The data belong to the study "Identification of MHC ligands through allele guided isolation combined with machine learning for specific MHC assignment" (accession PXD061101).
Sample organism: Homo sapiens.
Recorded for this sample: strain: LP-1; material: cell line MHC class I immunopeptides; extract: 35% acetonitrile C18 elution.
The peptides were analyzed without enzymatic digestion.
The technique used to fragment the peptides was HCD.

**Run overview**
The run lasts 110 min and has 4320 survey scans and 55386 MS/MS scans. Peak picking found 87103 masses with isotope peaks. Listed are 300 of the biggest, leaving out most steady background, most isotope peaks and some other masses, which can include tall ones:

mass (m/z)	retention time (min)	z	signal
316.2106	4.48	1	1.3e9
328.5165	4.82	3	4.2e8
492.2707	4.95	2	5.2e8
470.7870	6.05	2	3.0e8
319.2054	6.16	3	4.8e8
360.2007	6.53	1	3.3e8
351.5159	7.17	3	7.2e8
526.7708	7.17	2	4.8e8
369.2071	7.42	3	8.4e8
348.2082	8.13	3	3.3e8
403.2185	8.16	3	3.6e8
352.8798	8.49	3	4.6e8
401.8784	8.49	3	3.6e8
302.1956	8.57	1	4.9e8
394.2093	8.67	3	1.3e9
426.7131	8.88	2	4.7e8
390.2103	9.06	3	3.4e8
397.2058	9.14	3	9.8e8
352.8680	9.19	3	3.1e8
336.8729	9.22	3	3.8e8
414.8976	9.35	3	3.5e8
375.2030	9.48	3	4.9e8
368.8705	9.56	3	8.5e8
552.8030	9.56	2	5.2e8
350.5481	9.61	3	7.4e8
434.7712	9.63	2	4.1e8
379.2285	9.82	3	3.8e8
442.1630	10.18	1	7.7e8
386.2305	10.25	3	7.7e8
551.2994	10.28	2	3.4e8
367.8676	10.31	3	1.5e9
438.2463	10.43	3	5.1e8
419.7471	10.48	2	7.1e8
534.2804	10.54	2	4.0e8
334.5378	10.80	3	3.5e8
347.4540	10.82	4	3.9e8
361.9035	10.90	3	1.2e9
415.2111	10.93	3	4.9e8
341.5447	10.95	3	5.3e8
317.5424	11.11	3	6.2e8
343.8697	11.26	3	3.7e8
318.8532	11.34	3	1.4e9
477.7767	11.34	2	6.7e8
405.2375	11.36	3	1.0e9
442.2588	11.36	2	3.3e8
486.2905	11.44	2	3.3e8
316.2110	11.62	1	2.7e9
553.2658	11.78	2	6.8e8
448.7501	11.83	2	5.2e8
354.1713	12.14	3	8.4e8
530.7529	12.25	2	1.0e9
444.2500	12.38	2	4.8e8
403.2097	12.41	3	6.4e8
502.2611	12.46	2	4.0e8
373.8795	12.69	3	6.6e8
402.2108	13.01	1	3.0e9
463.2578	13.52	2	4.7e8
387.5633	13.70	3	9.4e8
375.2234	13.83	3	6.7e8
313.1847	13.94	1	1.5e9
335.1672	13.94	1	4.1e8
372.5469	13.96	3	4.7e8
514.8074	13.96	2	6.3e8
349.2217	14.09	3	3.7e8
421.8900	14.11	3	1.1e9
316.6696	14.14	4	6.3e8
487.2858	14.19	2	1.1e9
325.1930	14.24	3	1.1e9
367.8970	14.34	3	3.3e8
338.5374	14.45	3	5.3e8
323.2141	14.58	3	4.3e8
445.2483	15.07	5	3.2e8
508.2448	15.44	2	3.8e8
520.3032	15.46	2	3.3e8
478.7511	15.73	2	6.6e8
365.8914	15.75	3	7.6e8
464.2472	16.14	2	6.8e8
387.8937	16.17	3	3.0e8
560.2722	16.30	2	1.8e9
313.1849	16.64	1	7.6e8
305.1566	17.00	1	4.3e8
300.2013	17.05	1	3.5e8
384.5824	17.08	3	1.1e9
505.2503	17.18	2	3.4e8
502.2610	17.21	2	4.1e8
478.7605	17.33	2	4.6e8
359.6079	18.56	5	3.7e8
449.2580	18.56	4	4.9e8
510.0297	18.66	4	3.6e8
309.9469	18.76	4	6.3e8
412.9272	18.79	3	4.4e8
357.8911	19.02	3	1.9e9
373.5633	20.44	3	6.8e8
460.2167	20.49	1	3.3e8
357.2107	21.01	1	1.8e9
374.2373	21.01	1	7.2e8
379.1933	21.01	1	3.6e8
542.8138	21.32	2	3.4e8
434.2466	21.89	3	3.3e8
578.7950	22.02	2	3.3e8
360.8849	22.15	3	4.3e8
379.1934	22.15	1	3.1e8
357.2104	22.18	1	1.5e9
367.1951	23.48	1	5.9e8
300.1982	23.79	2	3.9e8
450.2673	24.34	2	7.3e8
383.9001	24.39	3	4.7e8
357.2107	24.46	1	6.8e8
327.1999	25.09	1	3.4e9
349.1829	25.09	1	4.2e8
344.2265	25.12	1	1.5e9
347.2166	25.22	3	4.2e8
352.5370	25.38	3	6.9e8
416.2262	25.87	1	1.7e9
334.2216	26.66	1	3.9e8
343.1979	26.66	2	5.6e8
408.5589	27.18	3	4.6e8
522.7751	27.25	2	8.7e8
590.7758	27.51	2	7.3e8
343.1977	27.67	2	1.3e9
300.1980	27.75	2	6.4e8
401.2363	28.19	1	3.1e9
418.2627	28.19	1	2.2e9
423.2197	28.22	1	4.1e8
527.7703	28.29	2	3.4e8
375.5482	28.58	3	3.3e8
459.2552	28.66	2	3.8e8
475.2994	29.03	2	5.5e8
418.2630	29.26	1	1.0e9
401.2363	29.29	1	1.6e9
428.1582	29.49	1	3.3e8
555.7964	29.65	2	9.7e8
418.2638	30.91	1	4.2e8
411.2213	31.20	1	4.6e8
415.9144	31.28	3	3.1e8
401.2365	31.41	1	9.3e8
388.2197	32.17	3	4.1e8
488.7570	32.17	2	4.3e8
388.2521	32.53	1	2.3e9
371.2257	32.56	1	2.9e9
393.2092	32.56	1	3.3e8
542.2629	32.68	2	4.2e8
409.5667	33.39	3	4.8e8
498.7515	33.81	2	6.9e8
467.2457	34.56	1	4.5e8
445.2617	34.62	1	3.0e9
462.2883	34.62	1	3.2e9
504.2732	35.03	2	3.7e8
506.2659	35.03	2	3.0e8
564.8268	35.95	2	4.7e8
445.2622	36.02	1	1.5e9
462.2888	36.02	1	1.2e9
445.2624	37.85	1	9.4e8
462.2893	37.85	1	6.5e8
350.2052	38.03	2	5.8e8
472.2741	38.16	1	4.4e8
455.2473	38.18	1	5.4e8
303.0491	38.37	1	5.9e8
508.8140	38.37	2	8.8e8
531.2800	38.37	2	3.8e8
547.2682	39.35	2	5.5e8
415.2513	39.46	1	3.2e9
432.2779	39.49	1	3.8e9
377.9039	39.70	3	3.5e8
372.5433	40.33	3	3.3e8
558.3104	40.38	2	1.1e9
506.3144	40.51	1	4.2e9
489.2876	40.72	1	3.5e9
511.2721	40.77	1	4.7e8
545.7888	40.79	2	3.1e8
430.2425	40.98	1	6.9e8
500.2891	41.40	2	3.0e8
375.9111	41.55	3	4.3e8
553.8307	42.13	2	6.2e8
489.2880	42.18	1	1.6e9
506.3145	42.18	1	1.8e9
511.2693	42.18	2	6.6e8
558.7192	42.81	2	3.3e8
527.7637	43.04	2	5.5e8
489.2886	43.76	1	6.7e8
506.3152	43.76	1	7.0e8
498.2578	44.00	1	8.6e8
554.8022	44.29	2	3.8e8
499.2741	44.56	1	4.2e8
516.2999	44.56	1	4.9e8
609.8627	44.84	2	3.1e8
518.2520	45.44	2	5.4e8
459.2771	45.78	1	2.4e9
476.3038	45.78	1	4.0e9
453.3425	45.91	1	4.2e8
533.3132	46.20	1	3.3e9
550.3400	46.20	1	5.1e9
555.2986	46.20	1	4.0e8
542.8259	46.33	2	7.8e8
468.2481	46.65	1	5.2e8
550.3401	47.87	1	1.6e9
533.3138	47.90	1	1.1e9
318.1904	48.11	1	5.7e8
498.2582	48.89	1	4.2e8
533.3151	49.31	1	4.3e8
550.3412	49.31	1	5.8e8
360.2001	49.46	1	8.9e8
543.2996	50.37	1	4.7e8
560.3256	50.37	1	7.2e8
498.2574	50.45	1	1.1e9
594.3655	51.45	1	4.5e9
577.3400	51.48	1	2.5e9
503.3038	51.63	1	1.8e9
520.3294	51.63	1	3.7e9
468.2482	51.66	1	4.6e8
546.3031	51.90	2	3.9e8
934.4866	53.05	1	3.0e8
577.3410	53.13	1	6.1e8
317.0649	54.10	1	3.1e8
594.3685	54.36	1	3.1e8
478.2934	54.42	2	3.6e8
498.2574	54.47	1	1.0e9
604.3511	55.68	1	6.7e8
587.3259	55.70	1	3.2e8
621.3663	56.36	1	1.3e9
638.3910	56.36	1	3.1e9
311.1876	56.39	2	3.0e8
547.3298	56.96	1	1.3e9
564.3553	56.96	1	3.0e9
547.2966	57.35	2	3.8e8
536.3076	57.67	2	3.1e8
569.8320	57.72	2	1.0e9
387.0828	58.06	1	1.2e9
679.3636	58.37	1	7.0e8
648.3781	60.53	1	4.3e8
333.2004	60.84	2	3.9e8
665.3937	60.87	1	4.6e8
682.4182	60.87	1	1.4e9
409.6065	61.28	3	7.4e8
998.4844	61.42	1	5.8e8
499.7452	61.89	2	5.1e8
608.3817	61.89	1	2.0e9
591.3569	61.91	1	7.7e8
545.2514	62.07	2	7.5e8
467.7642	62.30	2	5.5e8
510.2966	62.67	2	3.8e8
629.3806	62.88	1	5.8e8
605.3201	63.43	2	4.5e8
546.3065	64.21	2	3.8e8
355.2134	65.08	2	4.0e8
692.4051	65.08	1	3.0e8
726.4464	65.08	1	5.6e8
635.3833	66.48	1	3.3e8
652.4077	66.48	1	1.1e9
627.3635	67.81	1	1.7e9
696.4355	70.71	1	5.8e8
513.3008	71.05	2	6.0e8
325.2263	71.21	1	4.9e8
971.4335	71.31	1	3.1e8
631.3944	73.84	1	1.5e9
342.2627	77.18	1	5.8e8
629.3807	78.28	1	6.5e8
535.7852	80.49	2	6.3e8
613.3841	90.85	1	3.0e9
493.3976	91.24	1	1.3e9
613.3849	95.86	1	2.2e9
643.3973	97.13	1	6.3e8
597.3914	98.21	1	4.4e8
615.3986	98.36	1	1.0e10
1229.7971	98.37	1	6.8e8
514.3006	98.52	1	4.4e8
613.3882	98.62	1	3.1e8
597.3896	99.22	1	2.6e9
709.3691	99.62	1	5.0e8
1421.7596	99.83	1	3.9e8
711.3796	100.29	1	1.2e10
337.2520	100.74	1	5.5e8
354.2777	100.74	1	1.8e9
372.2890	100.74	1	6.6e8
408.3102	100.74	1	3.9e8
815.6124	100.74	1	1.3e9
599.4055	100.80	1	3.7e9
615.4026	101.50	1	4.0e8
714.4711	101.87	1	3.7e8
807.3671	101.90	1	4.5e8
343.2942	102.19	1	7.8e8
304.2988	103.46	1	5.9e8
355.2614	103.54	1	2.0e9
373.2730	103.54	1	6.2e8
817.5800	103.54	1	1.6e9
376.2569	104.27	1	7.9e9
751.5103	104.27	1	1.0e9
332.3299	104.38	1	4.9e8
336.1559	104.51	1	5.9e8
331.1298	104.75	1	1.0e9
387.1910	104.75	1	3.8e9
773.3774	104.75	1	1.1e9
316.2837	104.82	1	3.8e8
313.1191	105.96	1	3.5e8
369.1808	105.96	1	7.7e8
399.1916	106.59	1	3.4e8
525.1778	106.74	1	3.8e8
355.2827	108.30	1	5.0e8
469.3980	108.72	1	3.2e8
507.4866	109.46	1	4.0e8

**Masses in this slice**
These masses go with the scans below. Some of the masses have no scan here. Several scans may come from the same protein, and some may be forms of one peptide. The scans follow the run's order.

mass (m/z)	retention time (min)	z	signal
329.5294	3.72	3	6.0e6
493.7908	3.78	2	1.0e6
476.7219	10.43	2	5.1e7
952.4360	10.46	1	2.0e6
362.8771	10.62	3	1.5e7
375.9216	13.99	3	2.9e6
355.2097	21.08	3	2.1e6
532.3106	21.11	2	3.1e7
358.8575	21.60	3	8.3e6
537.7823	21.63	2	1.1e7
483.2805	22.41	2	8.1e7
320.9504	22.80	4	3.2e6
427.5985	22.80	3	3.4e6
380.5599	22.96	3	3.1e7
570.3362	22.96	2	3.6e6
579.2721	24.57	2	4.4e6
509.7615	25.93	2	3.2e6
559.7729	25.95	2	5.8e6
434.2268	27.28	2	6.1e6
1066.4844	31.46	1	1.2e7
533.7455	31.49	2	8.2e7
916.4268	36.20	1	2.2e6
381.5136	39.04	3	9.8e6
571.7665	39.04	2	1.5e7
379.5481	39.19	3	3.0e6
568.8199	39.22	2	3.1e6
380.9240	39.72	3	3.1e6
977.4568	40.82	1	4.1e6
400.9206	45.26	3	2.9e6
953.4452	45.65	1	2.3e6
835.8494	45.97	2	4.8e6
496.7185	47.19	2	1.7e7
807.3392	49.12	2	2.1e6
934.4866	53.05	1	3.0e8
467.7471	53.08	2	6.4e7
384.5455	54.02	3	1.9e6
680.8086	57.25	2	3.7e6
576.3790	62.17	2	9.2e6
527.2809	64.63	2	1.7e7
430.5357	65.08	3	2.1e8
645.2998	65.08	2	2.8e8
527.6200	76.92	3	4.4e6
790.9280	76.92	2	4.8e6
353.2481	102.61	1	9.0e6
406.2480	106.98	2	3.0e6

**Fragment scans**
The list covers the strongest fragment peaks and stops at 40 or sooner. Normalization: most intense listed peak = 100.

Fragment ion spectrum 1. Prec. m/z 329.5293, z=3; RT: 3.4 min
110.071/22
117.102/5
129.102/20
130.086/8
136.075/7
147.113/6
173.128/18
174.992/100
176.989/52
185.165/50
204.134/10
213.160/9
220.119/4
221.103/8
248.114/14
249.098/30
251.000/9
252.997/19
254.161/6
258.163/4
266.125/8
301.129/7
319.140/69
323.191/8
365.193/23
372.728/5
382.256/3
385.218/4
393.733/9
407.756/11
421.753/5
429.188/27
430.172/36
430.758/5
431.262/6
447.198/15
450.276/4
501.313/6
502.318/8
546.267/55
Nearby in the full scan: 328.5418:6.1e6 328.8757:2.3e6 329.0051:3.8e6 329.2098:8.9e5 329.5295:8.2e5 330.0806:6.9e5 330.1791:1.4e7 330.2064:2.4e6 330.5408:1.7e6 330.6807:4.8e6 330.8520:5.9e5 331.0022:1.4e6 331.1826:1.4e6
Peptide matches:
- SIRQAGGIGK, strong
Protein: WAS protein family homolog 2 (WASH2P, Q6VEQ5) (or a close relative)
Peak assignments: 129.102 y1-H2O | 173.128 a2 | 204.134 y2 | 393.733 y8++ | 130.086 y1-NH3 | 147.113 y1 | 431.262 y5 | 385.218 y8-NH3++ | 450.276 y9++

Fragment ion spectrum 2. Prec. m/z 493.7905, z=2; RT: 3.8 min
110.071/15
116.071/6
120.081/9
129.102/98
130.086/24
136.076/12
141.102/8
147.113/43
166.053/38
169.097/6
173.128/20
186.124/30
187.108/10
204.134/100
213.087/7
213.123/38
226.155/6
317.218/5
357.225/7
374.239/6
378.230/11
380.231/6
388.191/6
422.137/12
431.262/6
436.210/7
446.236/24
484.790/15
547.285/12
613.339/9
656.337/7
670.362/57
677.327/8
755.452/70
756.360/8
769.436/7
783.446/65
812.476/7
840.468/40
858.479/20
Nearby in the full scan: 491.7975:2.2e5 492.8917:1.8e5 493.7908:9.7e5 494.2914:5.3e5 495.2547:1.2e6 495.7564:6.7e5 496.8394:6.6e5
The same neutral mass as scan 1, in a different charge state and at about the same time. Shared peaks include that scan's y1, y2 and y5.
Peptide matches:
- SIRQAGGIGK, very strong
Protein: WAS protein family homolog 2 (WASH2P, Q6VEQ5) (or a close relative)
Peak assignments: 204.134 y2 | 129.102 y1-H2O | 755.452 a8 | 783.446 b8 | 670.362 b7 | 147.113 y1 | 840.468 b9 | 186.124 y2-H2O | 130.086 y1-NH3 | 173.128 a2 | 484.790 parent-H2O++ | 187.108 y2-NH3 | 613.339 b6 | 357.225 b3 | 769.436 y8-NH3 | 812.476 a9 | 431.262 y5 | 374.239 y4 | 317.218 y3

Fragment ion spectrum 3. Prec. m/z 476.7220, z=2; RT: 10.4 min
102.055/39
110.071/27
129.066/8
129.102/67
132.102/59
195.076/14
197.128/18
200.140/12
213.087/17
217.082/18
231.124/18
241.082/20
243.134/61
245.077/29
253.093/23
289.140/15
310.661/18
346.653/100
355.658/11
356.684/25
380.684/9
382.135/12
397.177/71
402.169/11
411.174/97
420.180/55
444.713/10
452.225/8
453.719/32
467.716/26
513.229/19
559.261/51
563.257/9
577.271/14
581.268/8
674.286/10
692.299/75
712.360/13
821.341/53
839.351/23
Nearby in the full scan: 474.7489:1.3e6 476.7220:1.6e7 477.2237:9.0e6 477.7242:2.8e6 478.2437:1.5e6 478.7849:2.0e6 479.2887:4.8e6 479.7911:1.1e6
Peptide matches:
- [Gln->pyro-Glu]-QEAKHDEL, very strong
Protein: Peptidyl-prolyl cis-trans isomerase FKBP9 (FKBP9, O95302)
Peak assignments: 346.653 b6++ | 411.174 b7++ | 692.299 b6 | 243.134 y2-H2O | 132.102 y1 | 821.341 b7 | 559.261 b5-H2O | 102.055 E immonium | 245.077 int. DE | 110.071 H immonium | 467.716 parent-H2O++ | 356.684 y6++ | 253.093 int. HD | 241.082 b2 | 513.229 y4 | 217.082 int. DE-CO | 213.087 a2 | 289.140 b5++ | 577.271 b5 | 712.360 y6 | 200.140 int. AK | 382.135 int. HDE | 402.169 b7-H2O++ | 674.286 b6-H2O | 452.225 int. AKHD

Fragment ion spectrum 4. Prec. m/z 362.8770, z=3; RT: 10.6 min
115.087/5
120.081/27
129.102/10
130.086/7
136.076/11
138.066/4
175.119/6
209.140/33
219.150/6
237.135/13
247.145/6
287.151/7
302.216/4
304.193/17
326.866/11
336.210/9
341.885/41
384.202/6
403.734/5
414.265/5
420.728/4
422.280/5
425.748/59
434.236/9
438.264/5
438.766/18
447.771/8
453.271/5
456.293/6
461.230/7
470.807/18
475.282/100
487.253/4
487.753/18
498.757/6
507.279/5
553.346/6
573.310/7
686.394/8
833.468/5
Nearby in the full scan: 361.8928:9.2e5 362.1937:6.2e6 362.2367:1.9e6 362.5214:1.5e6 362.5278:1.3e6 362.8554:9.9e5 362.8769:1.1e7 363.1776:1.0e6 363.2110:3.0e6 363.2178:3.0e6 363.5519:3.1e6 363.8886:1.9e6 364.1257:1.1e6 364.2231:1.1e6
Peptide matches:
- HVFLRTTGR, very strong
Protein: Inositol 1,4,5-trisphosphate-gated calcium channel ITPR1 (ITPR1, Q14643)
Peak assignments: 475.282 y8++ | 425.748 y7++ | 209.140 a2 | 120.081 F immonium | 237.135 b2 | 434.236 y4 | 686.394 y6-NH3 | 573.310 y5-NH3 | 175.119 y1 | 247.145 int. VF | 219.150 int. VF-CO | 384.202 b3 | 833.468 y7-NH3

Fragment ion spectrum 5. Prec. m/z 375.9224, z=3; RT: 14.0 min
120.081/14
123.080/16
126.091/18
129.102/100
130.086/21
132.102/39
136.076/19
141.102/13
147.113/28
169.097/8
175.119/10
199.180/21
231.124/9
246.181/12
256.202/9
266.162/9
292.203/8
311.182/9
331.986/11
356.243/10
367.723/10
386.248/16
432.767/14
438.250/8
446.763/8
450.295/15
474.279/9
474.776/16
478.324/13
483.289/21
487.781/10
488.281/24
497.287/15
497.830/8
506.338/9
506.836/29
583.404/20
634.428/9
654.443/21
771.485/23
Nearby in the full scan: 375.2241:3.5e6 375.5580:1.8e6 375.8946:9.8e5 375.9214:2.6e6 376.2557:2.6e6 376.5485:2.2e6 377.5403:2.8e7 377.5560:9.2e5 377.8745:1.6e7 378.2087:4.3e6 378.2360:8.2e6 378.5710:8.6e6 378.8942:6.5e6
Peptide matches:
- LLKHKFIVK, very strong
Protein: Serine/threonine-protein kinase 26 (STK26, Q9P289)
Peak assignments: 129.102 y1-H2O | 506.836 y8++ | 147.113 y1 | 771.485 y6 | 130.086 y1-NH3 | 199.180 a2 | 386.248 y6++ | 450.295 y7++ | 120.081 F immonium | 246.181 y2 | 506.338 y4 | 634.428 y5

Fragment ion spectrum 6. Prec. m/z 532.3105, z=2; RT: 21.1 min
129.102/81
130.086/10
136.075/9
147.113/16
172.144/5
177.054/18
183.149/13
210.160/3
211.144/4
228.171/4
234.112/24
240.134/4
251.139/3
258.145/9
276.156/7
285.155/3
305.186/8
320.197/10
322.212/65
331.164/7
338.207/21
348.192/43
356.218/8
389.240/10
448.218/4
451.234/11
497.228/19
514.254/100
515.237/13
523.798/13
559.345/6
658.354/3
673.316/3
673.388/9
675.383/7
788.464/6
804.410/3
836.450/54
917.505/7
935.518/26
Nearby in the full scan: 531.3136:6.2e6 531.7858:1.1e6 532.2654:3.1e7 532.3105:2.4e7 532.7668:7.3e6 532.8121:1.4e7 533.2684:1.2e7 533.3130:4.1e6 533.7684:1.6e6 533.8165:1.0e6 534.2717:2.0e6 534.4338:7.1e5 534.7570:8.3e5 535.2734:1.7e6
Peptide matches:
- KVYNGILEK, very strong
Protein: Stromal interaction molecule 2 (STIM2, Q9P246)
Peak assignments: 129.102 y1-H2O | 836.450 y7 | 935.518 y8 | 338.207 int. ILE-H2O | 147.113 y1 | 523.798 parent-NH3++ | 389.240 y3 | 130.086 y1-NH3 | 136.075 Y immonium | 258.145 y2-H2O | 673.388 y6 | 356.218 int. ILE | 276.156 y2 | 675.383 b6 | 917.505 b8 | 559.345 y5 | 788.464 b7 | 228.171 b2 | 448.218 int. YNGI | 211.144 b2-NH3 | 285.155 int. NGI | 658.354 b6-NH3 | 210.160 b2-H2O

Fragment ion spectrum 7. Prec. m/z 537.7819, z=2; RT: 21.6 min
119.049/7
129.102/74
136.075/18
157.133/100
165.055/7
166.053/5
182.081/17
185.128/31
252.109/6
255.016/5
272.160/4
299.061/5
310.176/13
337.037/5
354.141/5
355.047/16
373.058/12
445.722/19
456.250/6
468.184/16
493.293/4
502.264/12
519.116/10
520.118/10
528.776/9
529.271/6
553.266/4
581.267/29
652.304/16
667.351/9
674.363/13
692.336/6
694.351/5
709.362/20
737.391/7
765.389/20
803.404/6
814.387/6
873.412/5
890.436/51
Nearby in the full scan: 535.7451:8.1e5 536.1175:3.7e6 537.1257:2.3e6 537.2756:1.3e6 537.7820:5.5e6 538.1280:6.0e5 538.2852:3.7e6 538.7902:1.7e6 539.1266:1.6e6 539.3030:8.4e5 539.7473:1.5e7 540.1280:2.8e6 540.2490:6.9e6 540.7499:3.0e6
Peptide matches:
- ALSEHNLKY, very strong
Protein: Zinc fingers and homeoboxes protein 1 (ZHX1, Q9UKY1)
Peak assignments: 157.133 a2 | 890.436 y7 | 185.128 b2 | 765.389 b7 | 445.722 y7++ | 136.075 Y immonium | 182.081 y1 | 468.184 int. SEHN | 652.304 b6 | 310.176 y2 | 674.363 y5 | 502.264 y8++ | 528.776 parent-H2O++ | 737.391 a7 | 252.109 int. HN | 529.271 parent-NH3++ | 803.404 y6 | 354.141 int. SEH | 873.412 y7-NH3 | 272.160 b3

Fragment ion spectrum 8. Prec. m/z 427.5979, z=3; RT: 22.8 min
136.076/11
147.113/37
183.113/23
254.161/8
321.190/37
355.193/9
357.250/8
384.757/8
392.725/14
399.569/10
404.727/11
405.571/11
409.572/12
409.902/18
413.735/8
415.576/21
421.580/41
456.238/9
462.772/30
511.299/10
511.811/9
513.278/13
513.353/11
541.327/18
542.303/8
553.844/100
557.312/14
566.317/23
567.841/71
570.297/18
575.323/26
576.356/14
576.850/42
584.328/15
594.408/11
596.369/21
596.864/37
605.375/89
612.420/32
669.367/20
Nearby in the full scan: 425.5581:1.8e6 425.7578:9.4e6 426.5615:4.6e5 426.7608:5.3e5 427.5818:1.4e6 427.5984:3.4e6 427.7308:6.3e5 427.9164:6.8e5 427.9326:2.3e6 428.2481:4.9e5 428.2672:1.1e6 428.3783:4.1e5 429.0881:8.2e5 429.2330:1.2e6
Peptide matches:
- AGIRDGVVRPLK, very strong
Protein: Fatty acid synthase (FASN, P49327)
Peak assignments: 605.375 y11++ | 567.841 b11++ | 596.864 y11-NH3++ | 147.113 y1 | 612.420 y5 | 462.772 b9++ | 596.369 y11-H2O++ | 669.367 b7 | 570.297 b6 | 513.278 b5 | 513.353 y4 | 511.299 b10++ | 511.811 y9-NH3++ | 254.161 int. RP | 384.757 y7++ | 542.303 a6 | 357.250 y3

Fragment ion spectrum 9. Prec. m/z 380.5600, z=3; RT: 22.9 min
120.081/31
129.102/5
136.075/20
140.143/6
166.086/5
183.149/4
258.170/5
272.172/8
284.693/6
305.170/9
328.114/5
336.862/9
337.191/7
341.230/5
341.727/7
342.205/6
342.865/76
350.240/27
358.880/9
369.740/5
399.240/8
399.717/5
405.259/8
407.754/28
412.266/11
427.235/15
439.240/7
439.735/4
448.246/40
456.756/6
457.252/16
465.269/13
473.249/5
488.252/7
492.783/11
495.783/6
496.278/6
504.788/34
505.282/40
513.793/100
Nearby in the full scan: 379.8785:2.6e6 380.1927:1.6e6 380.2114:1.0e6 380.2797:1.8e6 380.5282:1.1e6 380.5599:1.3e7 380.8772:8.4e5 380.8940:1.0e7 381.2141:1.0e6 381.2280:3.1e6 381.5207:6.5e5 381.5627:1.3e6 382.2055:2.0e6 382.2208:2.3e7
Peptide matches:
- LPDDVRRRL, very strong
Protein: DNA (cytosine-5)-methyltransferase 1 (DNMT1, P26358)
Peak assignments: 513.793 y8++ | 342.865 y8+++ | 505.282 y8-NH3++ | 504.788 b8++ | 407.754 y6++ | 350.240 y5++ | 465.269 y7++ | 399.240 y6-NH3++ | 272.172 y6+++ | 341.727 y5-NH3++ | 456.756 y7-NH3++ | 496.278 b8-NH3++ | 495.783 b8-H2O++ | 328.114 int. PDD | 183.149 a2

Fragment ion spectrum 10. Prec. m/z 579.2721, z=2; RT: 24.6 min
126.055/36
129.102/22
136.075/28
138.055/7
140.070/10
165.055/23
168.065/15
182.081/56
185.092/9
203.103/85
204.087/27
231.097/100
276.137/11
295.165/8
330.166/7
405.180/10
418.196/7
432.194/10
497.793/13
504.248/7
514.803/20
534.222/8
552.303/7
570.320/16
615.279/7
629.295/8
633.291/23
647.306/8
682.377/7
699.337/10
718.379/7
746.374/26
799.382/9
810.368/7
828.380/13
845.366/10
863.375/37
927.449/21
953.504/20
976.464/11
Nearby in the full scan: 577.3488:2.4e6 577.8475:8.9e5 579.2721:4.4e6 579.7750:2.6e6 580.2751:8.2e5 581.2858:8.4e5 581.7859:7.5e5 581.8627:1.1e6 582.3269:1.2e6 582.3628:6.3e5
Peptide matches:
- TEVEM[Oxidation]KEIY, very strong
Protein: Inositol 1,4,5-trisphosphate-gated calcium channel ITPR1 (ITPR1, Q14643) (or a close relative)
Peak assignments: 231.097 b2 | 203.103 a2 | 182.081 y1 | 863.375 b7 | 136.075 Y immonium | 927.449 y7 | 828.380 y6 | 976.464 b8 | 276.137 int. M[Oxidation]K | 432.194 b7++ | 405.180 int. EM[Oxidation]K | 845.366 b7-H2O | 699.337 y5 | 799.382 b7-CH4SO | 295.165 y2 | 534.222 int. EM[Oxidation]KE | 330.166 b3 | 504.248 int. VEM[Oxidation]K | 810.368 y6-H2O | 552.303 y4

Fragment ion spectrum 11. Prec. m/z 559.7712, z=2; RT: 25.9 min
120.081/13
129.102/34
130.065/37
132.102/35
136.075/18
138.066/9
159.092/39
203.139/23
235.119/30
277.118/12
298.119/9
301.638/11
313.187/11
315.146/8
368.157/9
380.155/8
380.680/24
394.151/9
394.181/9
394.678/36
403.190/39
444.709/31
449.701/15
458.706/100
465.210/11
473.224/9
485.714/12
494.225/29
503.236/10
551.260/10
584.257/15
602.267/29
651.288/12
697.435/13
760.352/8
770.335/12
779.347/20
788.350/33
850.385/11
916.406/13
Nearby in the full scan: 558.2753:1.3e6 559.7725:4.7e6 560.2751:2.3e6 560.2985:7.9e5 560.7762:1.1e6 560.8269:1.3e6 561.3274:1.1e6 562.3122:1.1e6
Peptide matches:
- HPTHEWQAL, very strong
Protein: Nucleotide exchange factor SIL1 (SIL1, Q9H173)
Peak assignments: 458.706 b7++ | 159.092 W immonium | 394.678 b6++ | 132.102 y1 | 788.350 b6 | 235.119 b2 | 602.267 b5 | 494.225 b8++ | 203.139 y2 | 779.347 int. PTHEWQ | 584.257 b5-H2O | 449.701 b7-H2O++ | 916.406 b7 | 485.714 b8-NH3++ | 770.335 b6-H2O | 651.288 int. PTHEW | 465.210 int. PTHE | 313.187 y3-H2O | 301.638 b5++ | 551.260 parent-NH3++ | 473.224 b4 | 368.157 int. THE | 760.352 a6 | 315.146 int. WQ

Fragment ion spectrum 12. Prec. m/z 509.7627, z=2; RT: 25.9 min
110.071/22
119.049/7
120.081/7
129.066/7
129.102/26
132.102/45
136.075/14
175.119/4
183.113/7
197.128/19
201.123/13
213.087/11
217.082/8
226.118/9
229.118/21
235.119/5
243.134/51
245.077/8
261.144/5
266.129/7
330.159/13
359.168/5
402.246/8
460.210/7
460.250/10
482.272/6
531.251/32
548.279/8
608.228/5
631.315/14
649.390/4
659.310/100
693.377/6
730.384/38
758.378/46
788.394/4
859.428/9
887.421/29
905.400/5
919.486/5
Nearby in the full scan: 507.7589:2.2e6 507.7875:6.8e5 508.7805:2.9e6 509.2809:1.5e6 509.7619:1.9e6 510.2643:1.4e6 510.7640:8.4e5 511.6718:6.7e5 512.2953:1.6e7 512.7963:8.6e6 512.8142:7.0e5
Peptide matches:
- RSDTAQVEL, strong
Protein: Peptide-N(4)-(N-acetyl-beta-glucosaminyl)asparagine amidase (NGLY1, Q96IV0)
Peak assignments: 659.310 b6 | 243.134 y2-H2O | 758.378 b7 | 132.102 y1 | 730.384 a7 | 531.251 b5 | 887.421 b8 | 229.118 int. VE | 631.315 a6 | 201.123 int. VE-CO | 330.159 b6++ | 859.428 a8 | 217.082 int. DT | 460.210 b4 | 266.129 b5++ | 359.168 b3 | 261.144 y2

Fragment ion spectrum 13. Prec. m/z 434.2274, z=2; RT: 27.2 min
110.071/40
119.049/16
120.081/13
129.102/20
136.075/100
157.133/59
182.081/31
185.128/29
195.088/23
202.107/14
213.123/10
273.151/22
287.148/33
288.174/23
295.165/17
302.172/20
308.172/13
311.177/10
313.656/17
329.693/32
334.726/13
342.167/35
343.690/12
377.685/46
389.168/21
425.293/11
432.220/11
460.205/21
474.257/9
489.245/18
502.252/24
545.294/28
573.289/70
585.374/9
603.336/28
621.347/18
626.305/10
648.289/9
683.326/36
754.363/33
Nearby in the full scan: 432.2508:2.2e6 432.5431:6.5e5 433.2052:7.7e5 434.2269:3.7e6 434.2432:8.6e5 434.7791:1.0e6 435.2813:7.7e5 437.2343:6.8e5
Peptide matches:
- LAGHGHLY, very strong
Protein: Fatty acid synthase (FASN, P49327)
Peak assignments: 136.075 Y immonium | 573.289 b6 | 157.133 a2 | 377.685 y7++ | 110.071 H immonium | 683.326 y6 | 342.167 y6++ | 754.363 y7 | 287.148 b6++ | 182.081 y1 | 185.128 b2 | 545.294 a6 | 195.088 int. GH | 389.168 int. GHGH | 489.245 y4 | 295.165 y2 | 313.656 y5++ | 308.172 int. GHL | 343.690 b7++ | 432.220 y3 | 626.305 y5

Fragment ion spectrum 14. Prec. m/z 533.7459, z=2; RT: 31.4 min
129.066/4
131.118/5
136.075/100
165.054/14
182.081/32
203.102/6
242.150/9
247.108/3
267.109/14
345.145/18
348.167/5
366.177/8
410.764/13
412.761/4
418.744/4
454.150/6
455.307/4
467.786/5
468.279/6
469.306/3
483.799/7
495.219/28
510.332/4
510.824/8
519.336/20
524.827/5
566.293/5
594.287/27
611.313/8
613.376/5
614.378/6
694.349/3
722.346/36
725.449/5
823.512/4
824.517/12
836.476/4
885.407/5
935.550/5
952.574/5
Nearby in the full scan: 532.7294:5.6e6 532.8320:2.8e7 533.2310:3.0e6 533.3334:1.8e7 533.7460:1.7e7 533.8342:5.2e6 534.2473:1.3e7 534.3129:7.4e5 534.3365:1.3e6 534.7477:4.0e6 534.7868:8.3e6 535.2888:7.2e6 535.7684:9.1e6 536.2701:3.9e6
Peptide matches:
- HEVEVQYY, strong
Protein: Stromal interaction molecule 2 (STIM2, Q9P246) (or a close relative)
Peak assignments: 136.075 Y immonium | 722.346 b6 | 182.081 y1 | 495.219 b4 | 594.287 b5 | 345.145 y2 | 267.109 b2 | 366.177 b3 | 885.407 b7 | 566.293 a5 | 348.167 b3-H2O | 694.349 a6

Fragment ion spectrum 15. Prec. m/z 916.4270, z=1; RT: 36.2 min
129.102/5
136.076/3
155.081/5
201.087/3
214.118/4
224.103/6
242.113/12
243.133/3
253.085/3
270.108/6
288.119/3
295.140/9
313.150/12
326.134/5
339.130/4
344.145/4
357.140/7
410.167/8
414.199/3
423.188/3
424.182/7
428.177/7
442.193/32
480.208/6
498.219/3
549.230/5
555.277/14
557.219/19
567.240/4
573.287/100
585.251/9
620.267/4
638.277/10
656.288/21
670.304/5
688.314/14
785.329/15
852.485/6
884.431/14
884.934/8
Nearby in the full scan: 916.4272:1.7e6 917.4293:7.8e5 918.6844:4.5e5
Peptide matches:
- EVDPGSAEL, very strong
Protein: Fatty acid synthase (FASN, P49327)
Peak assignments: 573.287 y6 | 442.193 int. PGSAE | 656.288 b7 | 785.329 b8 | 688.314 y7 | 555.277 y6-H2O | 313.150 int. PGSA | 242.113 int. PGS | 638.277 b7-H2O | 585.251 b6 | 357.140 int. DPGS | 480.208 b5-H2O | 270.108 int. DPG | 224.103 int. PGS-H2O | 670.304 y7-H2O | 155.081 int. PG | 344.145 b3 | 567.240 b6-H2O | 201.087 int. AE | 288.119 int. SAE | 423.188 b4-H2O | 498.219 b5 | 243.133 y2-H2O

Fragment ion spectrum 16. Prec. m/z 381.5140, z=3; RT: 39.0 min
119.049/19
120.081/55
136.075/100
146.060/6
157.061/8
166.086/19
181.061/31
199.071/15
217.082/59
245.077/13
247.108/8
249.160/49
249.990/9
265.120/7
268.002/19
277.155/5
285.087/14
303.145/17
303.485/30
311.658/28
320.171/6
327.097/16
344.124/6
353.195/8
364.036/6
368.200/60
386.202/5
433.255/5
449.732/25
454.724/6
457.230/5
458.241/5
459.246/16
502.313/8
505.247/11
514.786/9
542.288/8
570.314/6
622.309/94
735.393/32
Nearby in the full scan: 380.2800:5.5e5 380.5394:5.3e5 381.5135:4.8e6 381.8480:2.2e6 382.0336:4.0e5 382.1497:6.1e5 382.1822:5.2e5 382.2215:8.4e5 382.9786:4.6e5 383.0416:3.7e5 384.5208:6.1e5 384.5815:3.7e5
Peptide matches:
- DEYIYRHF, very strong
Protein: Cell cycle progression protein 1 (CCPG1, Q9ULG6)
Peak assignments: 136.075 Y immonium | 622.309 y4 | 368.200 y5++ | 217.082 a2 | 120.081 F immonium | 249.160 int. YI-CO | 735.393 y5 | 311.658 y4++ | 449.732 y6++ | 166.086 y1 | 303.145 y2 | 459.246 y3 | 245.077 b2 | 505.247 y7-H2O++ | 320.171 int. YR | 570.314 int. IYRH | 457.230 int. YRH | 277.155 int. YI | 433.255 int. IYR

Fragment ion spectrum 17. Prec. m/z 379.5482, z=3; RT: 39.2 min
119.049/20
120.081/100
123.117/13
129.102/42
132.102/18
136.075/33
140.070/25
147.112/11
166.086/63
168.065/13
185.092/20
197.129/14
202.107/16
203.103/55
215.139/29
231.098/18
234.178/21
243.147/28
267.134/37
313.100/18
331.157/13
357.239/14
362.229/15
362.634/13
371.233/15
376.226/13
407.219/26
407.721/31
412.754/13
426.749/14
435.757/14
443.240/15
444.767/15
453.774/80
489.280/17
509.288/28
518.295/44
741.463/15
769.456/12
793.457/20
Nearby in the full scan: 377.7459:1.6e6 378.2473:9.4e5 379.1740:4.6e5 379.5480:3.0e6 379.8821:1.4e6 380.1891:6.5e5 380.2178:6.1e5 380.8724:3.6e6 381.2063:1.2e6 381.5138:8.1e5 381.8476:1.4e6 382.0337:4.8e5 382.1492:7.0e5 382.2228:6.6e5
Peptide matches:
- TELERKLTF, strong
Protein: Cell cycle progression protein 1 (CCPG1, Q9ULG6)
Peak assignments: 120.081 F immonium | 453.774 y7++ | 166.086 y1 | 203.103 a2 | 518.295 y8++ | 267.134 y2 | 215.139 int. LT | 509.288 y8-H2O++ | 793.457 y6 | 231.098 b2 | 444.767 y7-H2O++ | 197.129 int. LT-H2O | 435.757 b7++ | 426.749 b7-H2O++

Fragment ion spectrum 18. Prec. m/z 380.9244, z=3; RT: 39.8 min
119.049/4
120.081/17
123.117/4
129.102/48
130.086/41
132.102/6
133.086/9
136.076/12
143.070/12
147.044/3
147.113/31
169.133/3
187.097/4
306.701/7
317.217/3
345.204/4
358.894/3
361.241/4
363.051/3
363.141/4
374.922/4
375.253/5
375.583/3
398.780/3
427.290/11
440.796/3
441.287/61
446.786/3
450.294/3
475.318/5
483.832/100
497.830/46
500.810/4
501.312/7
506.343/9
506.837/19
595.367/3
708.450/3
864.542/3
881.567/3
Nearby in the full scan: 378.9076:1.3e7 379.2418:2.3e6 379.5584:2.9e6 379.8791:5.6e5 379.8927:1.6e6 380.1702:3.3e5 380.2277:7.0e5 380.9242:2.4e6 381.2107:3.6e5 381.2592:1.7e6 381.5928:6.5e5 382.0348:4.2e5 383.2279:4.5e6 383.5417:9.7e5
Peptide matches:
- RVSLRLVGLK, strong
Protein: Fatty acid synthase (FASN, P49327)
Peak assignments: 441.287 b8++ | 129.102 y1-H2O | 497.830 b9++ | 130.086 y1-NH3 | 147.113 y1 | 120.081 b2-NH3++ | 306.701 b5++ | 375.253 parent-H2O+++ 13C | 374.922 parent-H2O+++ | 708.450 b6-NH3 | 864.542 b8-NH3 | 595.367 b5-NH3 | 881.567 b8 | 317.217 y3

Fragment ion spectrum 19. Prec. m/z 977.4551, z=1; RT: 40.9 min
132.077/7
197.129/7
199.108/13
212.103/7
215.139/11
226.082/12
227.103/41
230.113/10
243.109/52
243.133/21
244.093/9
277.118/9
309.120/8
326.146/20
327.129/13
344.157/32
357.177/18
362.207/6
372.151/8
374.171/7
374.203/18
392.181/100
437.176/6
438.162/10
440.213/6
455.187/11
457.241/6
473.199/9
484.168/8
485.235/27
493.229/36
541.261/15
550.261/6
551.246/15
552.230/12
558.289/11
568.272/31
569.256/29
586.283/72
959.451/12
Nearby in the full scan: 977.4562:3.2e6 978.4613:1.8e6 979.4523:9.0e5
Peptide matches:
- LENQTPEF, very strong
Protein: Fatty acid synthase (FASN, P49327)
Peak assignments: 392.181 y3 | 586.283 b5 | 243.109 int. NQ | 227.103 int. PE | 493.229 y4 | 344.157 int. NQT | 568.272 b5-H2O | 569.256 b5-NH3 | 485.235 b4 | 243.133 b2 | 326.146 int. NQT-H2O | 357.177 b3 | 199.108 int. TP | 226.082 int. EN-H2O | 959.451 parent-H2O | 215.139 a2 | 558.289 a5 | 230.113 int. QT | 277.118 y2-H2O | 244.093 int. EN | 473.199 int. ENQT | 372.151 int. ENQ | 374.171 y3-H2O | 212.103 int. QT-H2O | 457.241 a4

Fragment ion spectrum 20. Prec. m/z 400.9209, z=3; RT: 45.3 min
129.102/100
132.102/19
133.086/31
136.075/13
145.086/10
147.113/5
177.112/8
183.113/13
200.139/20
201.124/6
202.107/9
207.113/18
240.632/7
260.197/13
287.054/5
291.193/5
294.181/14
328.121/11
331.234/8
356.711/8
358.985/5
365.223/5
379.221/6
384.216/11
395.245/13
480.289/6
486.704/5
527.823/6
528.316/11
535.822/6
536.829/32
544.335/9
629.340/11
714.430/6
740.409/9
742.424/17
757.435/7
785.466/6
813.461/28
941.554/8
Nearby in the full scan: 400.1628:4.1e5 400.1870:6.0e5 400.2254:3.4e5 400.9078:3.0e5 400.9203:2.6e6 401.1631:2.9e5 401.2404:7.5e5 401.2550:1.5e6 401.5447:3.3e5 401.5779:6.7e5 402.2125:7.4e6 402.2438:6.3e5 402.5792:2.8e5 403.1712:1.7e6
Peptide matches:
- KPRDLFIAKL, very strong
Protein: ATP-dependent RNA helicase DHX29 (DHX29, Q7Z478)
Peak assignments: 536.829 y9++ | 132.102 y1 | 742.424 int. PRDLFI | 260.197 y2 | 395.245 parent-NH3+++ | 528.316 y9-NH3++ | 629.340 int. PRDLF | 740.409 b6-NH3 | 331.234 y3 | 941.554 b8 | 757.435 b6 | 240.632 b4-NH3++ | 527.823 y9-H2O++ | 379.221 b6++

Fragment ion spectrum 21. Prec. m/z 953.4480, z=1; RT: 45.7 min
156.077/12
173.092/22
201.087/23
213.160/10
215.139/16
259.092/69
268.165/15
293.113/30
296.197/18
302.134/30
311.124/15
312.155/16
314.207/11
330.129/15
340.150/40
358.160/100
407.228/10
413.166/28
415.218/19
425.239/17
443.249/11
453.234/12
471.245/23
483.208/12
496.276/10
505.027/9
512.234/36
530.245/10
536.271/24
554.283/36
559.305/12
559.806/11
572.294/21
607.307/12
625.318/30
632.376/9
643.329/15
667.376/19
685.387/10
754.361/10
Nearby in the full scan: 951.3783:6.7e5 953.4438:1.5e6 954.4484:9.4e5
Peptide matches:
- EEVLTAEY, very strong
Protein: Insulin-degrading enzyme (IDE, P14735)
Peak assignments: 358.160 b3 | 259.092 b2 | 554.283 b5-H2O | 625.318 b6-H2O | 293.113 y2-H2O | 302.134 int. TAE | 201.087 int. AE | 471.245 b4 | 173.092 int. TA | 572.294 b5 | 415.218 int. LTAE | 296.197 int. VLT-H2O | 215.139 int. LT | 643.329 b6 | 311.124 y2 | 453.234 b4-H2O | 483.208 y4 | 443.249 a4 | 314.207 int. VLT | 754.361 b7-H2O | 213.160 int. VL

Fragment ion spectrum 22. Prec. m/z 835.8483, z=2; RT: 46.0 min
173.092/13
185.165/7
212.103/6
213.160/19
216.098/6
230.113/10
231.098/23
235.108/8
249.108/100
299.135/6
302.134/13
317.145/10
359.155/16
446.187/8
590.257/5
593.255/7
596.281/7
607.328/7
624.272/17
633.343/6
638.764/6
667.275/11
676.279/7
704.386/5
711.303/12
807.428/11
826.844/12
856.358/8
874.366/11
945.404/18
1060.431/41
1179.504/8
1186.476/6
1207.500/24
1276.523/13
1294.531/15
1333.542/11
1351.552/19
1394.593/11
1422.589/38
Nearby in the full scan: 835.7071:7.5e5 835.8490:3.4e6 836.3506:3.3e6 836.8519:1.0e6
Peptide matches:
- GDNSLHSYADFSGATE, very strong
Protein: Peptide-N(4)-(N-acetyl-beta-glucosaminyl)asparagine amidase (NGLY1, Q96IV0)
Peak assignments: 249.108 y2 | 1060.431 b10 | 1422.589 b14 | 1207.500 b11 | 231.098 y2-H2O | 1351.552 b13 | 945.404 b9 | 624.272 b6 | 359.155 y4-H2O | 1294.531 b12 | 173.092 int. AT | 302.134 y3-H2O | 1276.523 b12-H2O | 711.303 b7 | 826.844 parent-H2O++ | 1394.593 a14 | 874.366 b8 | 667.275 b13-H2O++ | 1333.542 b13-H2O | 230.113 int. GAT | 317.145 int. SGAT | 856.358 b8-H2O | 235.108 int. YA | 446.187 y5-H2O | 1179.504 a11 | 596.281 a6 | 593.255 y6-H2O | 676.279 b13++ | 216.098 int. SGA | 638.764 b12-H2O++ | 212.103 int. GAT-H2O

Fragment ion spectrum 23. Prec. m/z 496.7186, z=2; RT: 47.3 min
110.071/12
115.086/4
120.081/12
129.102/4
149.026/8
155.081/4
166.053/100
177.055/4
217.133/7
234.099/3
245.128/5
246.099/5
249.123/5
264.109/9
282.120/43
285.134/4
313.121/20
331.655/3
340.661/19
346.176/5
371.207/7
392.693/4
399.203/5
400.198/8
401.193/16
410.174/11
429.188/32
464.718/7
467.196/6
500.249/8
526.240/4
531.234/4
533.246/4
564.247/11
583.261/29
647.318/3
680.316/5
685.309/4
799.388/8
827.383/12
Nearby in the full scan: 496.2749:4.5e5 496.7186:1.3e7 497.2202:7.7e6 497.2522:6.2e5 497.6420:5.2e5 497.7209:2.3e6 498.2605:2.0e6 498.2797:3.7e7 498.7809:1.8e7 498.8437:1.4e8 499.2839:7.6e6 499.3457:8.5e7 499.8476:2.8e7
Peptide matches:
- GSHFPGPFM[Oxidation], very strong
Protein: Gamma-interferon-inducible protein 16 (IFI16, Q16666)
Peak assignments: 166.053 y1 | 282.120 b3 | 429.188 b4 | 583.261 b6 | 313.121 y2 | 340.661 b7++ | 401.193 a4 | 827.383 b8 | 110.071 H immonium | 120.081 F immonium | 564.247 y5 | 410.174 y3 | 264.109 b3-H2O | 799.388 a8 | 500.249 y5-CH4SO | 217.133 int. FP-CO | 464.718 parent-CH4SO++ | 467.196 y4 | 245.128 int. FP | 399.203 int. FPGP | 680.316 b7 | 249.123 y2-CH4SO | 346.176 y3-CH4SO | 285.134 int. HF | 155.081 int. PG | 526.240 b5 | 647.318 y6-CH4SO | 331.655 b7-H2O++

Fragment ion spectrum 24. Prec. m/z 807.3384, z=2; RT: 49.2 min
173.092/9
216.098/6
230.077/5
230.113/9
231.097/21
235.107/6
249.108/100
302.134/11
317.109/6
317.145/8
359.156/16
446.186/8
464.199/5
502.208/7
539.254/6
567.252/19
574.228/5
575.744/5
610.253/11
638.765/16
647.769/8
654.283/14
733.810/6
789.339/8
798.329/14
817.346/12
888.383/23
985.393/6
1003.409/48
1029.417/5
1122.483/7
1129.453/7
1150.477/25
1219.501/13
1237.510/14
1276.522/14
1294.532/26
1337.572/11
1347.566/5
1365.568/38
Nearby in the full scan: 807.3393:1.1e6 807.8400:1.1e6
Compared with scan 22, the neutral mass is about 57.02 Da lighter. Shared peaks include that scan's y2. Moved by the same mass: scan 22's b6 to 567.252 (b5 here), b7 to 654.283 (b6 here), b8 to 817.346 (b7 here), b9 to 888.383 (b8 here), b10 to 1003.409 (b9 here).
Peptide matches:
- DNSLHSYADFSGATE, very strong
Protein: Peptide-N(4)-(N-acetyl-beta-glucosaminyl)asparagine amidase (NGLY1, Q96IV0)
Peak assignments: 249.108 y2 | 1003.409 b9 | 1365.568 b13 | 1294.532 b12 | 1150.477 b10 | 888.383 b8 | 231.097 y2-H2O | 567.252 b5 | 638.765 b12-H2O++ | 359.156 y4-H2O | 1237.510 b11 | 654.283 b6 | 798.329 parent-H2O++ | 1276.522 b12-H2O | 1219.501 b11-H2O | 817.346 b7 | 302.134 y3-H2O | 1337.572 a13 | 610.253 b11-H2O++ | 230.113 int. GAT | 173.092 int. AT | 317.145 int. SGAT | 647.769 b12++ | 446.186 y5-H2O | 502.208 b9++ | 1122.483 a10 | 539.254 a5 | 317.109 b3 | 216.098 int. SGA | 235.107 int. YA | 733.810 b14++ | 985.393 b9-H2O | 230.077 b2 | 1347.566 b13-H2O | 1029.417 y10-H2O | 464.199 y5 | 575.744 b10++

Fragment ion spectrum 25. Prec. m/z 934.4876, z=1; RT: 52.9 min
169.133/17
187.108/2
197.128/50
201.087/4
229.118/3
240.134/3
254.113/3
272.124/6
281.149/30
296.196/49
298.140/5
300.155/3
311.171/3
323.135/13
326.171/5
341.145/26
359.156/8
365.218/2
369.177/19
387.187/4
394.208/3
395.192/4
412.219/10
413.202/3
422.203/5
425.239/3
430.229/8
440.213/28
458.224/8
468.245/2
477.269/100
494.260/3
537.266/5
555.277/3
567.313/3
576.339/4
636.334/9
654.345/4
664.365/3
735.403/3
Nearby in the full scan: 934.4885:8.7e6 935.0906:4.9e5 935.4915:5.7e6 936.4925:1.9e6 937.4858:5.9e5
Peptide matches:
- EAASVPVVY, very strong
Protein: Fatty acid synthase (FASN, P49327)
Peak assignments: 477.269 y4 | 197.128 int. VP | 296.196 int. VPV | 281.149 y2 | 440.213 b5-H2O | 341.145 b4-H2O | 169.133 int. VP-CO | 636.334 b7-H2O | 359.156 b4 | 458.224 b5 | 430.229 a5 | 272.124 b3 | 537.266 b6-H2O | 201.087 b2 | 576.339 y5 | 654.345 b7 | 735.403 b8-H2O | 555.277 b6 | 187.108 int. SV

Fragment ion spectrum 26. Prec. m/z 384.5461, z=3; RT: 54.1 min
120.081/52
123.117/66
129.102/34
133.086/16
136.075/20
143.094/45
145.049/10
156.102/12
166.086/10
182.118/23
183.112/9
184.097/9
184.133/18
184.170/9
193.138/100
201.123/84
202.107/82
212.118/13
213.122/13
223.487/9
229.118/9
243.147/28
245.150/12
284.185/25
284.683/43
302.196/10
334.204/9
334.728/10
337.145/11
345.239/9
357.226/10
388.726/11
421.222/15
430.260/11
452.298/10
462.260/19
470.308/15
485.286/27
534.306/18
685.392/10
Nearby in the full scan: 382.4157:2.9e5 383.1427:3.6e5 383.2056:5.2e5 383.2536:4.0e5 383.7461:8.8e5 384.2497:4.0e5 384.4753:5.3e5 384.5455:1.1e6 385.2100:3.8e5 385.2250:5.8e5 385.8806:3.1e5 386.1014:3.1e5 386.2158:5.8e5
Peptide matches:
- DLFNKLVM[Oxidation]R, very strong
Protein: WAS protein family homolog 2 (WASH2P, Q6VEQ5) (or a close relative)
Peak assignments: 201.123 a2 | 120.081 F immonium | 462.260 y7++ | 534.306 y4 | 421.222 y3 | 470.308 y4-CH4SO | 388.726 y6++ | 430.260 y7-CH4SO++ | 357.226 y3-CH4SO | 229.118 b2

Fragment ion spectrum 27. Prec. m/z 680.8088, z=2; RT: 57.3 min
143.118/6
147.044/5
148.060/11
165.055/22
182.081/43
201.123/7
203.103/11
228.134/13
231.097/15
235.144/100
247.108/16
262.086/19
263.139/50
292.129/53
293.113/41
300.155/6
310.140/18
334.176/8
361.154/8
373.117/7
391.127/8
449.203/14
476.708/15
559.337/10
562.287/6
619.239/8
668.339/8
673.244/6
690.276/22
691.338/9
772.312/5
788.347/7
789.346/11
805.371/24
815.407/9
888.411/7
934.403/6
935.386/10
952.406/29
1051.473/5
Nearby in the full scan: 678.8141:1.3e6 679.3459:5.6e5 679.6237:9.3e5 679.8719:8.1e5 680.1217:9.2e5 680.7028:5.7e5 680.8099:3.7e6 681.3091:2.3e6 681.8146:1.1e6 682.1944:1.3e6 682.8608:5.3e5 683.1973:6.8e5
Peptide matches:
- YVADLENM[Oxidation]VQY, very strong
Protein: E3 ubiquitin-protein ligase RNF146 (RNF146, Q9NTX7)
Peak assignments: 235.144 a2 | 292.129 y2-H2O | 263.139 b2 | 182.081 y1 | 293.113 y2-NH3 | 952.406 b8 | 805.371 b7 | 262.086 int. NM[Oxidation] | 310.140 y2 | 449.203 b4 | 228.134 int. VQ | 935.386 b8-NH3 | 361.154 int. NM[Oxidation]V | 391.127 int. ENM[Oxidation] | 334.176 b3 | 888.411 b8-CH4SO | 373.117 int. ENM[Oxidation]-H2O | 788.347 b7-NH3 | 934.403 b8-H2O | 562.287 b5 | 300.155 int. ADL | 1051.473 b9

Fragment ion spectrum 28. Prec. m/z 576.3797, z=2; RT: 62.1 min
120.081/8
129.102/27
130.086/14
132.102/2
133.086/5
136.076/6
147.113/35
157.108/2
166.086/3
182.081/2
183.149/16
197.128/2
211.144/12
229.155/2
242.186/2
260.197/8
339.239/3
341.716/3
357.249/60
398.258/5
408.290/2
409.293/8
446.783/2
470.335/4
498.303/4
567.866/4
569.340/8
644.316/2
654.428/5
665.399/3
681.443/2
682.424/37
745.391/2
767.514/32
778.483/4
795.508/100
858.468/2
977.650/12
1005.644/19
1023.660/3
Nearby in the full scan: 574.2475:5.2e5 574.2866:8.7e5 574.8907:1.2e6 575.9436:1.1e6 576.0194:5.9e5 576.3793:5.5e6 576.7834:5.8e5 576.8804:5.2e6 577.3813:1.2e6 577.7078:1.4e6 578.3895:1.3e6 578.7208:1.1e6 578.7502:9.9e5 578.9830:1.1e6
Peptide matches:
- RVLEALLPLK, very strong
Protein: Fatty acid synthase (FASN, P49327)
Peak assignments: 795.508 b7 | 357.249 y3 | 682.424 b6 | 147.113 y1 | 767.514 a7 | 129.102 y1-H2O | 1005.644 b9 | 183.149 int. LP-CO | 130.086 y1-NH3 | 977.650 a9 | 211.144 int. LP | 260.197 y2 | 569.340 b5 | 654.428 a6 | 398.258 b7++ | 470.335 y4 | 567.866 parent-NH3++ | 778.483 b7-NH3 | 498.303 b4 | 339.239 y3-H2O | 341.716 b6++ | 665.399 b6-NH3 | 446.783 b8++ | 242.186 y2-H2O

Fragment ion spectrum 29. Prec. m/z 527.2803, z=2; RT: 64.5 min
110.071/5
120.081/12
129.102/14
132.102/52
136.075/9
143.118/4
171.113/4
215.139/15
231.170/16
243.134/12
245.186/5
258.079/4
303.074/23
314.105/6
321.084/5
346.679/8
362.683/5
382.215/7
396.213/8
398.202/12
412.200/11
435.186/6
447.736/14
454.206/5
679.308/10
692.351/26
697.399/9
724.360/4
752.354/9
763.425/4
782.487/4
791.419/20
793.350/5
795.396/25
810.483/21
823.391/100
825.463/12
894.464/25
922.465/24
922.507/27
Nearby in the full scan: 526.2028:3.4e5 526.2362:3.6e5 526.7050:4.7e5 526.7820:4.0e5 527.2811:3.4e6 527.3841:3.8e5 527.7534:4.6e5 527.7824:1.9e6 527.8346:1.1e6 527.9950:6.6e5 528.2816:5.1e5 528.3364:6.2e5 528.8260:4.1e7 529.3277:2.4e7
Peptide matches:
- MPFRGYAVL, very strong
Protein: Fatty acid synthase (FASN, P49327)
Peak assignments: 823.391 b7 | 132.102 y1 | 922.507 y8 | 692.351 int. PFRGYA | 894.464 a8 | 795.396 a7 | 922.465 b8 | 231.170 y2 | 825.463 y7 | 120.081 F immonium | 412.200 b7++ | 136.075 Y immonium | 752.354 b6 | 171.113 int. AV | 143.118 int. AV-CO | 724.360 a6

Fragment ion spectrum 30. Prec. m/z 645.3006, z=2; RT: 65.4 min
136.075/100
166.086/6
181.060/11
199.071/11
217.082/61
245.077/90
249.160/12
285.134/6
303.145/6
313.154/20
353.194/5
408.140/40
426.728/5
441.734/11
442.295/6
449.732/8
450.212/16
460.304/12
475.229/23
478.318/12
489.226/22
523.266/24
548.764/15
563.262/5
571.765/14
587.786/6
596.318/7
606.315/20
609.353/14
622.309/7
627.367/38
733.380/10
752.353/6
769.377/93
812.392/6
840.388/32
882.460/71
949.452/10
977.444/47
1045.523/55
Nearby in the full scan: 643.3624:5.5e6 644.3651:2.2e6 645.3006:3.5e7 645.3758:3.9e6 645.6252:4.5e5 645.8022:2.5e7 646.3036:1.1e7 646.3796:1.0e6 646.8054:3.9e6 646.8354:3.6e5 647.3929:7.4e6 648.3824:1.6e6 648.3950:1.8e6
Against scan 16, the neutral mass is about 147.07 Da heavier. Shared peaks include that scan's b2 and y1. Shifted by that mass, divided by the ion's charge: scan 16's y2 to 450.212 (y3 here), y3 to 606.315 (y4 here), y4 to 769.377 (y5 here), y5 to 882.460 (y6 here), y5++ to 441.734 (y6++ here).
Peptide matches:
- DEYIYRHFF, very strong
Protein: Cell cycle progression protein 1 (CCPG1, Q9ULG6)
Peak assignments: 136.075 Y immonium | 769.377 y5 | 245.077 b2 | 882.460 y6 | 217.082 a2 | 1045.523 y7 | 977.444 b7 | 408.140 b3 | 840.388 b6 | 523.266 y7++ | 489.226 b7++ | 606.315 y4 | 313.154 y2 | 450.212 y3 | 441.734 y6++ | 949.452 a7 | 596.318 int. YIYR | 587.786 y8++ | 752.353 y5-NH3 | 285.134 int. HF | 166.086 y1 | 812.392 a6

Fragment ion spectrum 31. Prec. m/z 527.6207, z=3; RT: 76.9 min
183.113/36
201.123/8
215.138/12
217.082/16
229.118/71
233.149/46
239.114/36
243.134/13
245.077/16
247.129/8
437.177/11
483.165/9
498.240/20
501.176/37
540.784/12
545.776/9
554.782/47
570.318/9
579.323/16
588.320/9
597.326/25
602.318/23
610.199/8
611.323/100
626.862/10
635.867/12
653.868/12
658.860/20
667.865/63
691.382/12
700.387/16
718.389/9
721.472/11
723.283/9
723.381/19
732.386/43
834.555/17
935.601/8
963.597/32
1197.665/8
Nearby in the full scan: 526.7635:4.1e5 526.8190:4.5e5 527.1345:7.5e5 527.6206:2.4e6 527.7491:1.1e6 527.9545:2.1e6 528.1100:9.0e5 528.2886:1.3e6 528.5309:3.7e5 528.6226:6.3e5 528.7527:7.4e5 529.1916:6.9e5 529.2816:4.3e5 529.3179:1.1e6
Peptide matches:
- HTM[Oxidation]DPQLRLLLEV, very strong
Protein: Fatty acid synthase (FASN, P49327)
Peak assignments: 611.323 b10++ | 229.118 y2-H2O | 667.865 b11++ | 554.782 b9++ | 732.386 b12++ | 501.176 b4 | 239.114 b2 | 602.318 b10-H2O++ | 658.860 b11-H2O++ | 498.240 b8++ | 723.381 b12-H2O++ | 243.134 int. LE | 215.138 int. LE-CO | 721.472 int. PQLRLL | 437.177 b4-CH4SO | 483.165 b4-H2O | 545.776 b9-H2O++ | 247.129 y2

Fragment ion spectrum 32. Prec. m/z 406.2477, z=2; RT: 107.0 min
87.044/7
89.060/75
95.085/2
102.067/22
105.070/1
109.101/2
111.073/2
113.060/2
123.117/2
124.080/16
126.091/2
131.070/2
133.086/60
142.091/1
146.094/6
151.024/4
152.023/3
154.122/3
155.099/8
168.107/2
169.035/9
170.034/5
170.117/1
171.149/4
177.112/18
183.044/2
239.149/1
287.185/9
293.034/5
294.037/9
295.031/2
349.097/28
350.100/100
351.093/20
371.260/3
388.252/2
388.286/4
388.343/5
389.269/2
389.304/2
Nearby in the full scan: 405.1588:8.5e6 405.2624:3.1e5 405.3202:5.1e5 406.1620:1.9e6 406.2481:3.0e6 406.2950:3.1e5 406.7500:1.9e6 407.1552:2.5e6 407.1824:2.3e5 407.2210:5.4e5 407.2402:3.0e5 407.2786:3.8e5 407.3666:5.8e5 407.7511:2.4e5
Peptide matches: no reliable match

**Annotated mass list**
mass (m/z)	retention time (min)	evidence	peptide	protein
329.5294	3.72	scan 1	SIRQAGGIGK	WASH2P (or a close relative)
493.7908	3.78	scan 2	SIRQAGGIGK	WASH2P (or a close relative)
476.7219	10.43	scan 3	[Gln->pyro-Glu]-QEAKHDEL	FKBP9
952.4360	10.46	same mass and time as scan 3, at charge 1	[Gln->pyro-Glu]-QEAKHDEL	FKBP9
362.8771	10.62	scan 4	HVFLRTTGR	ITPR1
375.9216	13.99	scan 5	LLKHKFIVK	STK26
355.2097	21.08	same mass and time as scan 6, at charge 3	KVYNGILEK	STIM2
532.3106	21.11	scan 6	KVYNGILEK	STIM2
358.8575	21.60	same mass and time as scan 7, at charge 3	ALSEHNLKY	ZHX1
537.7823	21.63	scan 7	ALSEHNLKY	ZHX1
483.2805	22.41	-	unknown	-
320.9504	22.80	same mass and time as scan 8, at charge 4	AGIRDGVVRPLK	FASN
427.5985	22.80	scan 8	AGIRDGVVRPLK	FASN
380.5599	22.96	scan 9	LPDDVRRRL	DNMT1
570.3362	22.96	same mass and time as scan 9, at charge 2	LPDDVRRRL	DNMT1
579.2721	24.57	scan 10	TEVEM[Oxidation]KEIY	ITPR1 (or a close relative)
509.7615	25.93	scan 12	RSDTAQVEL	NGLY1
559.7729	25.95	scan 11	HPTHEWQAL	SIL1
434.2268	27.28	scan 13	LAGHGHLY	FASN
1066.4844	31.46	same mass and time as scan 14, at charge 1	HEVEVQYY	STIM2 (or a close relative)
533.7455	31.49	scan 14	HEVEVQYY	STIM2 (or a close relative)
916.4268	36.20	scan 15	EVDPGSAEL	FASN
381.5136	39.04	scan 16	DEYIYRHF	CCPG1
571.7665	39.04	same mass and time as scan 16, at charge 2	DEYIYRHF	CCPG1
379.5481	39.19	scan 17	TELERKLTF	CCPG1
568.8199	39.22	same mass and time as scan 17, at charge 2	TELERKLTF	CCPG1
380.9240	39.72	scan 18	RVSLRLVGLK	FASN
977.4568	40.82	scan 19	LENQTPEF	FASN
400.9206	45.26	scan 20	KPRDLFIAKL	DHX29
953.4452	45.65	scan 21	EEVLTAEY	IDE
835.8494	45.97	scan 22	GDNSLHSYADFSGATE	NGLY1
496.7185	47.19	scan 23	GSHFPGPFM[Oxidation]	IFI16
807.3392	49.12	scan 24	DNSLHSYADFSGATE	NGLY1
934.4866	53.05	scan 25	EAASVPVVY	FASN
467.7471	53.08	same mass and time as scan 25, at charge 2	EAASVPVVY	FASN
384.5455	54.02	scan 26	DLFNKLVM[Oxidation]R	WASH2P (or a close relative)
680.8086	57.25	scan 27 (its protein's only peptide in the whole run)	YVADLENM[Oxidation]VQY	RNF146 (rests on one peptide)
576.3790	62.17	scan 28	RVLEALLPLK	FASN
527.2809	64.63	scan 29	MPFRGYAVL	FASN
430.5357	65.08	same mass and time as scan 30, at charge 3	DEYIYRHFF	CCPG1
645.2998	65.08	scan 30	DEYIYRHFF	CCPG1
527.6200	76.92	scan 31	HTM[Oxidation]DPQLRLLLEV	FASN
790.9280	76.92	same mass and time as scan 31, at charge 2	HTM[Oxidation]DPQLRLLLEV	FASN
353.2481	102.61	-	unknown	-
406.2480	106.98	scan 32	unknown	-

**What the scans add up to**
- Scans 1, 2 and 26: 2 peptides of WAS protein family homolog 2 (WASH2P, Q6VEQ5). These scans cover residues 368-377 and 411-419 of its 465 residues. Each could also come from a close relative.
- Scans 4 and 10: 2 peptides of Inositol 1,4,5-trisphosphate-gated calcium channel ITPR1 (ITPR1, Q14643). These scans cover residues 261-269 and 1443-1451 of its 2758 residues. 1 of the peptides could also come from a close relative.
- Scans 6 and 14: 2 peptides of Stromal interaction molecule 2 (STIM2, Q9P246). These scans cover residues 359-366 and 669-677 of its 746 residues. 1 of the peptides could also come from a close relative.
- Scans 8, 13, 15, 18, 19, 25, 28, 29 and 31: 9 peptides of Fatty acid synthase (FASN, P49327). These scans cover residues 73-85, 465-473, 1246-1253, 1383-1392, 1485-1493, 1644-1652, 1816-1827, 1980-1987 and 2382-2391 of its 2511 residues.
- Scans 12, 22 and 24: 3 peptides of Peptide-N(4)-(N-acetyl-beta-glucosaminyl)asparagine amidase (NGLY1, Q96IV0). These scans cover residues 586-594 and 596-611 of its 654 residues.
- Scans 16, 17 and 30: 3 peptides of Cell cycle progression protein 1 (CCPG1, Q9ULG6). These scans cover residues 432-440 and 726-734 of its 757 residues.